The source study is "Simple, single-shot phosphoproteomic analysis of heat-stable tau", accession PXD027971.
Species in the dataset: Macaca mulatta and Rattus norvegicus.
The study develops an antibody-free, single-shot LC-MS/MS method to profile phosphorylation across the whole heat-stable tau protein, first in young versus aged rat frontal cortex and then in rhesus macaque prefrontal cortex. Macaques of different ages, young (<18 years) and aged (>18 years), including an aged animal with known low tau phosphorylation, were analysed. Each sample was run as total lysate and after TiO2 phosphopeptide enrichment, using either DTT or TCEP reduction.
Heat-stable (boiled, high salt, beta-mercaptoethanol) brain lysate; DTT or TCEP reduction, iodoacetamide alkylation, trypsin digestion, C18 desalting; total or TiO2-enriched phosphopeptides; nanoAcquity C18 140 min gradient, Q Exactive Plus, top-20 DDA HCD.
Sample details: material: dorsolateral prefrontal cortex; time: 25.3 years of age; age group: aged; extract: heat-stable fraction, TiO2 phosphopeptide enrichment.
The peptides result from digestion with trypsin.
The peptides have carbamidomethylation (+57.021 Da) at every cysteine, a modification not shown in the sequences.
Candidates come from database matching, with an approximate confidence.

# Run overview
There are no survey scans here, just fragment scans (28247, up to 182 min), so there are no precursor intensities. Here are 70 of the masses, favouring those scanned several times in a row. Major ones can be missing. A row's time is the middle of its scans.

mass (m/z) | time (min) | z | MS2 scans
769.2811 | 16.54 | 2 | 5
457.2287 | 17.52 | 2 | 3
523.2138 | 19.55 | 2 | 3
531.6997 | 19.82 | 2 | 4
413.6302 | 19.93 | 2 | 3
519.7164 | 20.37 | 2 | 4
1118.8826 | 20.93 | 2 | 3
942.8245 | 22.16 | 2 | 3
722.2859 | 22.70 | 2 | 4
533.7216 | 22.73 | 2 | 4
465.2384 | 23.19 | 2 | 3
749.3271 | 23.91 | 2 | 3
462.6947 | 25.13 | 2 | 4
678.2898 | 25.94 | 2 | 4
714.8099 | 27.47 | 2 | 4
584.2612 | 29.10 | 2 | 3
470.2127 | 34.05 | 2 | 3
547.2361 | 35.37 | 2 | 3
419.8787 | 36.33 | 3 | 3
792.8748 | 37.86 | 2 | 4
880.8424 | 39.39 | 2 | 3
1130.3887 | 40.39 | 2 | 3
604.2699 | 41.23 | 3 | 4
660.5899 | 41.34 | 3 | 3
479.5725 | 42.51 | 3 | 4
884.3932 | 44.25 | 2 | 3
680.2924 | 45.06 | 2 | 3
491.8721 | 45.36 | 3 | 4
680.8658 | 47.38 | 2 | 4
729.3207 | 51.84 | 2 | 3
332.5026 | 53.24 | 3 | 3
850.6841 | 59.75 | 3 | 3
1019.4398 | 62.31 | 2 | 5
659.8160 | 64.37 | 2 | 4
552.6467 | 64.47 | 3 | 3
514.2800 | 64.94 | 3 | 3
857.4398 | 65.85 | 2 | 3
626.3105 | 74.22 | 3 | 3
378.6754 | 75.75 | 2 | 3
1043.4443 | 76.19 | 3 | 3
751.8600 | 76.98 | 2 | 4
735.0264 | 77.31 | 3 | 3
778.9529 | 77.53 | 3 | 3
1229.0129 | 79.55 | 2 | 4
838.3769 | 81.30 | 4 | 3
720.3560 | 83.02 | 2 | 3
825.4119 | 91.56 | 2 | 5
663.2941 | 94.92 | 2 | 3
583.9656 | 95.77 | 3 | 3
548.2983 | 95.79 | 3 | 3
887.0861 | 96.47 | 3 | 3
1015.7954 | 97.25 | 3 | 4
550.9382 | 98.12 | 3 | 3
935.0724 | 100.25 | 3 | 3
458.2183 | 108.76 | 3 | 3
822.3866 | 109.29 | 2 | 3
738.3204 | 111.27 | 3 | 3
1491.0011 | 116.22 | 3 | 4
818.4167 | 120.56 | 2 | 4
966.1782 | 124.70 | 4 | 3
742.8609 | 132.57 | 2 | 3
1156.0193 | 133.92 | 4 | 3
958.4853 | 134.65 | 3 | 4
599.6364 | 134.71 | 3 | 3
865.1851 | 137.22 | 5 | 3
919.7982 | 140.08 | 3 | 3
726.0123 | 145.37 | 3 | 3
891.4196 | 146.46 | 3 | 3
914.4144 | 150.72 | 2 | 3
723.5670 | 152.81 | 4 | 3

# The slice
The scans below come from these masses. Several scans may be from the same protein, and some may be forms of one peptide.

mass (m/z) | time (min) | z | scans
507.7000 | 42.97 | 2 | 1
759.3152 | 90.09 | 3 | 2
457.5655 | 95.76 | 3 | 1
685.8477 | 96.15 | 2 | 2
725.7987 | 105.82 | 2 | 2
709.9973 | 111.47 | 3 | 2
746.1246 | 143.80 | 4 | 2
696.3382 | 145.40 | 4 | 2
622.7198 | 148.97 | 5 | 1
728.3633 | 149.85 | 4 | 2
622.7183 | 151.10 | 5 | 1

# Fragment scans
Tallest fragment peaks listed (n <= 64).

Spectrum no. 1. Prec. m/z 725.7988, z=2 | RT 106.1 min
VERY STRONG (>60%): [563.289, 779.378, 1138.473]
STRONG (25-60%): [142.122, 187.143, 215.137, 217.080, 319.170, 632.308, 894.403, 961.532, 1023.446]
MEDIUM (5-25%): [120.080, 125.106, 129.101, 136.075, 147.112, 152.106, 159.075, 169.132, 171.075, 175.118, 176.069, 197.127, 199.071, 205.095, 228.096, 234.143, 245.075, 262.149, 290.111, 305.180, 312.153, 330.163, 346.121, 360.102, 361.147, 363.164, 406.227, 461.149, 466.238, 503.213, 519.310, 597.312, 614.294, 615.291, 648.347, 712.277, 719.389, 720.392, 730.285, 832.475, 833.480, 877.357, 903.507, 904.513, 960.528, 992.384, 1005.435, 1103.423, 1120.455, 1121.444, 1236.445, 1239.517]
Best candidate: LTDEDFS(+79.97)PFGSR 0.99
Peak annotations:
120.080  immonium F
175.118  y1
187.143  a2
197.127  b2-H2O
199.071  TD-H2O internal
205.095  FG internal
215.137  b2
217.080  TD internal
245.075  DE internal
262.149  y2
312.153  b3-H2O
319.170  y3
330.163  b3
346.121  TDE internal
360.102  DED internal
461.149  TDED internal
466.238  y4
563.289  y5
632.308  y6-H3PO4
712.277  y6-H2O
730.285  y6
779.378  y7-H3PO4
877.357  y7
894.403  y8-H3PO4
992.384  y8
1023.446  y9-H3PO4
1138.473  y10-H3PO4
1236.445  y10
1239.517  y11-H3PO4

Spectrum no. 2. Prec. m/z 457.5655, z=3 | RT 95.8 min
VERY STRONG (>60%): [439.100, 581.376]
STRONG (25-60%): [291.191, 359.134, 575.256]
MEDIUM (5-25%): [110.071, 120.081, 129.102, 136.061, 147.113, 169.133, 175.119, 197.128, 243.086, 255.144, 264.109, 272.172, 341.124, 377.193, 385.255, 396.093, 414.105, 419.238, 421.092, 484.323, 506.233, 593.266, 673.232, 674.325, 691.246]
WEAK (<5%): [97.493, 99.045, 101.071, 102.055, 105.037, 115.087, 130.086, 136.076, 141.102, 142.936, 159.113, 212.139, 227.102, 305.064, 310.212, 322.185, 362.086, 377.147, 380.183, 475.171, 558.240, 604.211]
Best candidate: S(+79.97)HGLESVPVLPR 0.99
Peak annotations:
102.055  immonium E
110.071  immonium H
169.133  VP-CO internal
175.119  y1
197.128  VP internal
255.144  y2-NH3
264.109  b3-H3PO4
272.172  y2
291.191  y5++
305.064  b2
310.212  PVL internal
362.086  b3
377.193  b4-H3PO4
385.255  y3
475.171  b4
484.323  y4
506.233  b5-H3PO4
581.376  y5
593.266  b6-H3PO4
604.211  b5
673.232  b6-H2O
691.246  b6

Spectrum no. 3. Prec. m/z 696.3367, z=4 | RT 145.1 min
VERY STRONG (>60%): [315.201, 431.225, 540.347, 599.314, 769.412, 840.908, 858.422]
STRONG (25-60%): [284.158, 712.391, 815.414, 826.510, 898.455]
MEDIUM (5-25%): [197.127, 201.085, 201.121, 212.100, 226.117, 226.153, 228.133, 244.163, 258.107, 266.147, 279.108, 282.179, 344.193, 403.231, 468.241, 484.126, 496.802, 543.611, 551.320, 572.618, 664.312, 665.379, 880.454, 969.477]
Best candidate: SPVFPALGEASS(+79.97)DDDLFQSAKPKPAK 0.60; alternatively SPVFPALGEAS(+79.97)SDDDLFQSAKPKPAK 0.30; alternatively none of these 0.10
Same sequence; the site is what is uncertain.
Peak annotations (first sequence):
197.127  PV internal
201.085  EA internal
201.121  y2-NH3
226.153  KP internal
258.107  GEA internal
266.147  b3-H2O
282.179  PAL internal
284.158  b3
315.201  y3
344.193  PVF internal
403.231  a4
431.225  b4
468.241  PALGE internal
540.347  y5
551.320  y10++
599.314  b6
665.379  y12++
712.391  b7
769.412  b8
826.510  y8
858.422  y16-H3PO4++
880.454  b9-H2O
898.455  b9

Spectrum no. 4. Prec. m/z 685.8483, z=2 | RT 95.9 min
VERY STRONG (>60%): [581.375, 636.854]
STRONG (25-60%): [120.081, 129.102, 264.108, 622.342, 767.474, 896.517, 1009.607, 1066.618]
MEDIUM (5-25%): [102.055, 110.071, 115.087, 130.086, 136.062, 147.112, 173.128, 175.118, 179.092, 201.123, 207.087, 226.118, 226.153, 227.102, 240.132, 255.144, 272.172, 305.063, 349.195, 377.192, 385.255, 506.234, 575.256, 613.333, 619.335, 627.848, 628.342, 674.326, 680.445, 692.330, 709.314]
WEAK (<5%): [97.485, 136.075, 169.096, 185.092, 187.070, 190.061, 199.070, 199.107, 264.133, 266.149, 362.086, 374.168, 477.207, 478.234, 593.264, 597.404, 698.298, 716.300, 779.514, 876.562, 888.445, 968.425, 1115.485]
The same neutral mass as scan 2, at another charge and at about the same time. Recurring here: that scan's b2, b3, y1, y2, y3 and y5.
Best candidate: S(+79.97)HGLESVPVLPR 0.99
Peak annotations:
102.055  immonium E
110.071  immonium H
175.118  y1
207.087  b2-H3PO4
255.144  y2-NH3
264.108  b3-H3PO4
272.172  y2
305.063  b2
362.086  b3
377.192  b4-H3PO4
385.255  y3
506.234  b5-H3PO4
581.375  y5
593.264  b6-H3PO4
636.854  prec-H3PO4++
680.445  y6
692.330  b7-H3PO4
767.474  y7
888.445  b9-H3PO4
896.517  y8
968.425  b9-H2O
1009.607  y9
1066.618  y10

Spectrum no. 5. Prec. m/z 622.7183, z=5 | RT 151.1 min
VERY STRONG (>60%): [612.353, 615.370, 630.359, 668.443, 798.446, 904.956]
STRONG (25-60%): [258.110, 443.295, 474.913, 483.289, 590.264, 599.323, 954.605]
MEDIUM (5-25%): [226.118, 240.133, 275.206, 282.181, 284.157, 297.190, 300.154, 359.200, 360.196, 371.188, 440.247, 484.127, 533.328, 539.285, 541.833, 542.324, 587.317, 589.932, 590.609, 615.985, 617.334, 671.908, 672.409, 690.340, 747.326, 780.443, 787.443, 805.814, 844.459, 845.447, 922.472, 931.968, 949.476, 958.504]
Best candidate: AKSPVFPALGEAS(+79.97)SDDDLFQSAKPKPAKK 0.50; alternatively AKSPVFPALGEASS(+79.97)DDDLFQSAKPKPAKK 0.40
Same sequence; the site is what is uncertain.
Peak annotations (first sequence):
258.110  GEA internal
275.206  y2
282.181  PAL internal
284.157  SPV internal
297.190  AKP internal
300.154  LGE internal
371.188  ALGE internal
443.295  y4
483.289  b5
533.328  y10-NH3++
541.833  y10++
612.353  b6-H2O
615.370  y11++
630.359  b6
668.443  y6
671.908  y12++
672.409  y12++ M+1
780.443  b8-H2O
798.446  b8
844.459  y15++
922.472  y17-H3PO4++
954.605  y9

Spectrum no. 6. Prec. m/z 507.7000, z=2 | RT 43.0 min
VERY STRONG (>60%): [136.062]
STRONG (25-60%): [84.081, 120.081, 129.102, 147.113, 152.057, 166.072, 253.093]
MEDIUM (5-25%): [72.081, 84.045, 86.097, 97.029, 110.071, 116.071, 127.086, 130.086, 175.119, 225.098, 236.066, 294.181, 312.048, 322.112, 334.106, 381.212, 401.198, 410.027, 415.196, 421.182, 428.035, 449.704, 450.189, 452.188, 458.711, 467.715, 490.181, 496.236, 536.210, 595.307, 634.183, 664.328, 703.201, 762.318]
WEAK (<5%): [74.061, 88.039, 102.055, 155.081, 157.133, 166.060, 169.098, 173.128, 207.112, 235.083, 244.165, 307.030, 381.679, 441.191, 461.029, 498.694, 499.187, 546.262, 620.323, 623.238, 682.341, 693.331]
Best candidate: DHS(+79.97)VDSFK 0.99
Peak annotations:
72.081  immonium V
84.081  immonium K-NH3
88.039  a1
110.071  immonium H
120.081  immonium F
129.102  y1-H2O
130.086  y1-NH3
147.113  y1
225.098  a2
235.083  b2-H2O
253.093  b2
294.181  y2
322.112  b3-H3PO4
381.212  y3
401.198  y7-H3PO4++
421.182  b4-H3PO4
450.189  y7++
458.711  prec-H3PO4++
496.236  y4
498.694  prec-H2O++
499.187  prec-NH3++
536.210  b5-H3PO4
595.307  y5
623.238  b6-H3PO4
634.183  b5
664.328  y6-H3PO4
703.201  b6-H2O

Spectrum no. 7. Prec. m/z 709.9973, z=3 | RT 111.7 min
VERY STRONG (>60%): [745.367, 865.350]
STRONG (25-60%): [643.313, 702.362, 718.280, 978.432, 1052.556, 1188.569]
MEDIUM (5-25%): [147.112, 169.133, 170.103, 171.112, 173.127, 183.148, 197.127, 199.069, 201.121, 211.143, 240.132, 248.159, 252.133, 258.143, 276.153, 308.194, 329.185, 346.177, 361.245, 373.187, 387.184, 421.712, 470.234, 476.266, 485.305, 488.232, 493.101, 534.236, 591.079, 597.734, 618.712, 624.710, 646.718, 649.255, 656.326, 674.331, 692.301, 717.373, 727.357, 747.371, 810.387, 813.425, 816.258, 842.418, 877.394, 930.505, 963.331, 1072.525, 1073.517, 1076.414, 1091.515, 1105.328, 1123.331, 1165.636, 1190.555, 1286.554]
Best candidate: KETVSEAPPLLFS(+79.97)DEEEK 0.99
Peak annotations:
147.112  y1
173.127  TV-CO internal
183.148  PL-CO internal
201.121  TV internal
211.143  PL internal
240.132  b2-H2O
258.143  b2
276.153  y2
308.194  PPL internal
373.187  b7++
387.184  y3-H2O
421.712  b8++
534.236  y4
643.313  y11-H3PO4++
656.326  b6-H2O
674.331  b6
692.301  y11++
717.373  a7
718.280  y6-H3PO4
727.357  b7-H2O
745.367  b7
816.258  y6
842.418  b8
865.350  y7-H3PO4
963.331  y7
978.432  y8-H3PO4
1052.556  b10
1076.414  y8
1091.515  y9-H3PO4
1165.636  b11
1188.569  y10-H3PO4
1286.554  y10

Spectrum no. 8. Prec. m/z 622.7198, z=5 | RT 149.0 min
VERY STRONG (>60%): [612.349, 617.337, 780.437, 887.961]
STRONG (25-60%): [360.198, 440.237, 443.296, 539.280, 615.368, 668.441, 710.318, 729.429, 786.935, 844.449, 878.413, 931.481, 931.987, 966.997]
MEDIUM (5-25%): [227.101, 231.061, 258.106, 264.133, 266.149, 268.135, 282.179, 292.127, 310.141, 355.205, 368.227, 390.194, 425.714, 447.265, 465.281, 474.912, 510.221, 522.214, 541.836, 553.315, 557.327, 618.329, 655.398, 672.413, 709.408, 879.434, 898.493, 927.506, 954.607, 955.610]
Best candidate: AKS(+79.97)PVFPALGEASSDDDLFQSAKPKPAKK 0.99
Peak annotations:
231.061  DD internal
258.106  GEA internal
282.179  PAL internal
355.205  b7-H3PO4++
443.296  y4
447.265  b9-H3PO4++
465.281  b5-H3PO4
539.280  PALGEA internal
541.836  y10++
612.349  b6-H3PO4
615.368  y11++
668.441  y6
709.408  b7-H3PO4
710.318  b6
729.429  y13++
780.437  b8-H3PO4
786.935  y14++
844.449  y15++
878.413  b8
887.961  y16++
931.481  y17++
931.987  y17++ M+1
954.607  y9
955.610  y9 M+1
966.997  y18++

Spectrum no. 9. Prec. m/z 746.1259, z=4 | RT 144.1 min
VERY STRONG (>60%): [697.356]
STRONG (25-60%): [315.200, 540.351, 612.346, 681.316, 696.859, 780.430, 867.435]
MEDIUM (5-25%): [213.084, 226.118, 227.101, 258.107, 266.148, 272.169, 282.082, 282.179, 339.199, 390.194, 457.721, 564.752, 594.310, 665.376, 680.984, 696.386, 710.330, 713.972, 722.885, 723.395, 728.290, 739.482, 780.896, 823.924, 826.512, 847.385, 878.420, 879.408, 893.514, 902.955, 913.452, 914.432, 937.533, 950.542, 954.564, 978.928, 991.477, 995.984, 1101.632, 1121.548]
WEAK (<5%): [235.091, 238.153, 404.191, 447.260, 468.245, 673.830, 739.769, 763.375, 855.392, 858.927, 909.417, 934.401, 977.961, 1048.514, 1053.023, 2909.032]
Relative to scan 8, the neutral mass is about 128.09 Da lighter. Shared peaks include that scan's b6 and b8. Shifted by that mass, divided by the ion's charge: that scan's y4 to 315.200 (y3 here), y6 to 540.351 (y5 here), y9 to 826.512 (y8 here), y13++ to 665.376 (y12++ here), y14++ to 722.885 (y13++ here).
Best candidate: AKS(+79.97)PVFPALGEASSDDDLFQSAKPKPAK 0.99
Peak annotations:
258.107  GEA internal
282.179  PAL internal
315.200  y3
339.199  PALG internal
404.191  b7++
447.260  b9-H3PO4++
468.245  PALGE internal
540.351  y5
612.346  b6-H3PO4
665.376  y12++
710.330  b6
722.885  y13++
739.482  y7
780.430  b8-H3PO4
823.924  y15++
826.512  y8
858.927  y16-NH3++
867.435  y16++
878.420  b8
893.514  b9-H3PO4
902.955  y17++
937.533  y9-NH3
950.542  b10-H3PO4
954.564  y9
991.477  b9
995.984  y19++
1048.514  b10
1101.632  y10

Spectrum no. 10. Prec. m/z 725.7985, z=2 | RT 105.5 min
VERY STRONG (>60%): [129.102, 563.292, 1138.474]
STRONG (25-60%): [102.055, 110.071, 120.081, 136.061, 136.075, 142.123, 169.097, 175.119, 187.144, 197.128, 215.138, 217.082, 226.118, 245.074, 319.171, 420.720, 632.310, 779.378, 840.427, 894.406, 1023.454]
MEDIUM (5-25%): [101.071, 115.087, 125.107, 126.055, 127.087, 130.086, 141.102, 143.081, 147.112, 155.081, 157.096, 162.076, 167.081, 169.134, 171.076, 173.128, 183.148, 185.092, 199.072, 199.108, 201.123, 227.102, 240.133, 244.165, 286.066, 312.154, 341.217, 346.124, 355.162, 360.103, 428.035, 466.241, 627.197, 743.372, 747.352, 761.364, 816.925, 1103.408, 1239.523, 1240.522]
The same precursor as scan 1. The peaks in common include that scan's b2, y1, y3, y4 and y5.
Best candidate: LTDEDFS(+79.97)PFGSR 0.99
Peak annotations:
102.055  immonium E
120.081  immonium F
175.119  y1
187.144  a2
197.128  b2-H2O
199.072  TD-H2O internal
215.138  b2
217.082  TD internal
245.074  DE internal
312.154  b3-H2O
319.171  y3
346.124  TDE internal
360.103  DED internal
466.241  y4
563.292  y5
632.310  y6-H3PO4
779.378  y7-H3PO4
894.406  y8-H3PO4
1023.454  y9-H3PO4
1103.408  y9-H2O
1138.474  y10-H3PO4
1239.523  y11-H3PO4
1240.522  y11-H3PO4 M+1

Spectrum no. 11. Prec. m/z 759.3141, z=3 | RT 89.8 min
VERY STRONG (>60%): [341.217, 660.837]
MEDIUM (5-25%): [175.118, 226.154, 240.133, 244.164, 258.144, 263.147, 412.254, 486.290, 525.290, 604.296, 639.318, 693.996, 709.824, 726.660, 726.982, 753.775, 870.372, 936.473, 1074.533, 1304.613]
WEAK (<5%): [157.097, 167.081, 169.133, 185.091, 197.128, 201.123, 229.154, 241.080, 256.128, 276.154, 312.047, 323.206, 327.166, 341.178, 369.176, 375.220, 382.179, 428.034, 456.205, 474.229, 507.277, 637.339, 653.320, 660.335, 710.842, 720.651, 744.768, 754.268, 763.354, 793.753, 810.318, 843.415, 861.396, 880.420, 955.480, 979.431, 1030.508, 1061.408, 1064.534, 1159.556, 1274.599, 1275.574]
Best candidate: ERRT(+79.97)PS(+79.97)DDEEDNLFAPPK 0.99
Peak annotations:
226.154  y2-H2O
244.164  y2
263.147  b4-H3PO4++
323.206  y3-H2O
341.217  y3
412.254  y4
525.290  b4-H3PO4
753.775  b12-H3PO4++
793.753  b12-H2O++
810.318  b13-H3PO4++
1030.508  y9
1159.556  y10

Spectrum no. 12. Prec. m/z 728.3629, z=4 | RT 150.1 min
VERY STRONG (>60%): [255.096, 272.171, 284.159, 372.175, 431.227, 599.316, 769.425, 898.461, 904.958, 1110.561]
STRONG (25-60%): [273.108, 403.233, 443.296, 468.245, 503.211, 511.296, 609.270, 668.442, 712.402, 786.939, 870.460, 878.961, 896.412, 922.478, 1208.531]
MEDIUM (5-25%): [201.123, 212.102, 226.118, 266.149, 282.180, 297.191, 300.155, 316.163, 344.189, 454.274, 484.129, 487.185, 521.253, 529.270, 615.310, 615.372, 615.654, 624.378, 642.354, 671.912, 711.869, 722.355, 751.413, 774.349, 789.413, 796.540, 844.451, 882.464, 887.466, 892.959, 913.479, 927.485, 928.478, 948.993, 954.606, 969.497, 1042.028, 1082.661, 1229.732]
Compared with scan 8, the neutral mass is about 199.14 Da lighter. Shared peaks include that scan's y4, y6, y9, y11++, y14++ and y15++.
Best candidate: SPVFPALGEASS(+79.97)DDDLFQSAKPKPAKK 0.85; alternatively SPVFPALGEAS(+79.97)SDDDLFQSAKPKPAKK 0.10
Same sequence; the site is what is uncertain.
Peak annotations (first sequence):
266.149  b3-H2O
282.180  PAL internal
284.159  b3
297.191  AKP internal
300.155  LGE internal
316.163  FPA internal
403.233  a4
431.227  b4
443.296  y4
468.245  PALGE internal
599.316  b6
615.372  y11++
668.442  y6
671.912  y12++
712.402  b7
751.413  b8-H2O
769.425  b8
786.939  y14++
796.540  y7
844.451  y15++
878.961  y16-H3PO4++
898.461  b9
922.478  y17-H3PO4++
954.606  y9
969.497  b10
1082.661  y10
1229.732  y11

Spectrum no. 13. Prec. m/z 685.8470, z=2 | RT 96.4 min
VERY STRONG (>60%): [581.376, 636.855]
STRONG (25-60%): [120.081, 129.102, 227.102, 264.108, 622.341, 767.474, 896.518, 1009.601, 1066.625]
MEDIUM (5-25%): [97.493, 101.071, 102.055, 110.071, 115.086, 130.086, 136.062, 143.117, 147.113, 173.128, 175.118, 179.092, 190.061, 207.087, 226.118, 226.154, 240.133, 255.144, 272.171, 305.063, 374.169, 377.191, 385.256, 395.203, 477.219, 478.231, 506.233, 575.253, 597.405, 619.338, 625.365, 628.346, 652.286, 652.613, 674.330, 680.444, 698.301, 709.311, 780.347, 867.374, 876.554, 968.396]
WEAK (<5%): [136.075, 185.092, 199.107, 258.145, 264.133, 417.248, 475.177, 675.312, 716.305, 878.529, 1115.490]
Same precursor as scan 4. Recurring here: that scan's y2, y3, y5, y6, y7, y8, y9 and y10.
Best candidate: S(+79.97)HGLESVPVLPR 0.99
Peak annotations:
102.055  immonium E
110.071  immonium H
175.118  y1
207.087  b2-H3PO4
255.144  y2-NH3
264.108  b3-H3PO4
272.171  y2
305.063  b2
377.191  b4-H3PO4
385.256  y3
506.233  b5-H3PO4
581.376  y5
636.855  prec-H3PO4++
680.444  y6
767.474  y7
896.518  y8
1009.601  y9
1066.625  y10

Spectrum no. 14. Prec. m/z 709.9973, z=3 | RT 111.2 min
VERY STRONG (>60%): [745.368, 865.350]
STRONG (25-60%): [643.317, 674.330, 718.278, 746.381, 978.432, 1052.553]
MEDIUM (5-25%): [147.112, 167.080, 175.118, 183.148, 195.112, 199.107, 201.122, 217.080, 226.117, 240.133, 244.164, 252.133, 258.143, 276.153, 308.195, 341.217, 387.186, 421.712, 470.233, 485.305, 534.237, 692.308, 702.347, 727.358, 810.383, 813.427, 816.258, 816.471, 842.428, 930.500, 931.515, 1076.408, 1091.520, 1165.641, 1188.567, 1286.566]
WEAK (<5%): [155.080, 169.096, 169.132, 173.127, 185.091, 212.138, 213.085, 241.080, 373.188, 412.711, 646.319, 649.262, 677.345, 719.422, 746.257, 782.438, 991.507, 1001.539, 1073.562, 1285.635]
The same precursor as scan 7. The peaks in common include scan 7's b10, b11, y1, y2, y4, y6, y8 and y11++.
Best candidate: KETVSEAPPLLFS(+79.97)DEEEK 0.99
Peak annotations:
147.112  y1
169.096  AP internal
173.127  TV-CO internal
195.112  PP internal
201.122  TV internal
217.080  SE internal
240.133  b2-H2O
258.143  b2
276.153  y2
308.195  PPL internal
373.188  b7++
387.186  y3-H2O
412.711  b8-H2O++
421.712  b8++
470.233  b9++
534.237  y4
643.317  y11-H3PO4++
649.262  y5
674.330  b6
692.308  y11++
718.278  y6-H3PO4
727.358  b7-H2O
745.368  b7
816.258  y6
842.428  b8
865.350  y7-H3PO4
978.432  y8-H3PO4
1052.553  b10
1076.408  y8
1091.520  y9-H3PO4
1165.641  b11
1188.567  y10-H3PO4
1285.635  y11-H3PO4

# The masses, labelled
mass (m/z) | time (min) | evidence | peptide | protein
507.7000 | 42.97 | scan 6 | DHS(+79.97)VDSFK | FAM21A
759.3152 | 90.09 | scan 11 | ERRT(+79.97)PS(+79.97)DDEEDNLFAPPK | FAM21A
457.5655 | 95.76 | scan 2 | S(+79.97)HGLESVPVLPR | FAM21A
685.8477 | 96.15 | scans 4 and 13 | S(+79.97)HGLESVPVLPR | FAM21A
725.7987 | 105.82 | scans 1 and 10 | LTDEDFS(+79.97)PFGSR | FAM21A
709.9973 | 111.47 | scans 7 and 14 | KETVSEAPPLLFS(+79.97)DEEEK | FAM21A
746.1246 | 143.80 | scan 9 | AKS(+79.97)PVFPALGEASSDDDLFQSAKPKPAK | FAM21A
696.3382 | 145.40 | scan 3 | SPVFPALGEASS(+79.97)DDDLFQSAKPKPAK (site uncertain) | FAM21A
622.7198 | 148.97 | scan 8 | AKS(+79.97)PVFPALGEASSDDDLFQSAKPKPAKK | FAM21A
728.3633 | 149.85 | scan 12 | SPVFPALGEASS(+79.97)DDDLFQSAKPKPAKK (site uncertain) | FAM21A
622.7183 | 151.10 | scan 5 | AKSPVFPALGEAS(+79.97)SDDDLFQSAKPKPAKK (site uncertain) | FAM21A

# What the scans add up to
- Scans 1, 2, 3, 4, 5, 6, 7, 8, 9, 10, 11, 12, 13 and 14: 9 peptides of WASH complex subunit FAM21A (FAM21A, H9Z8S6). These scans cover residues 328-357, 714-731, 905-912, 994-1005 and 1161-1189 of its 1335 residues.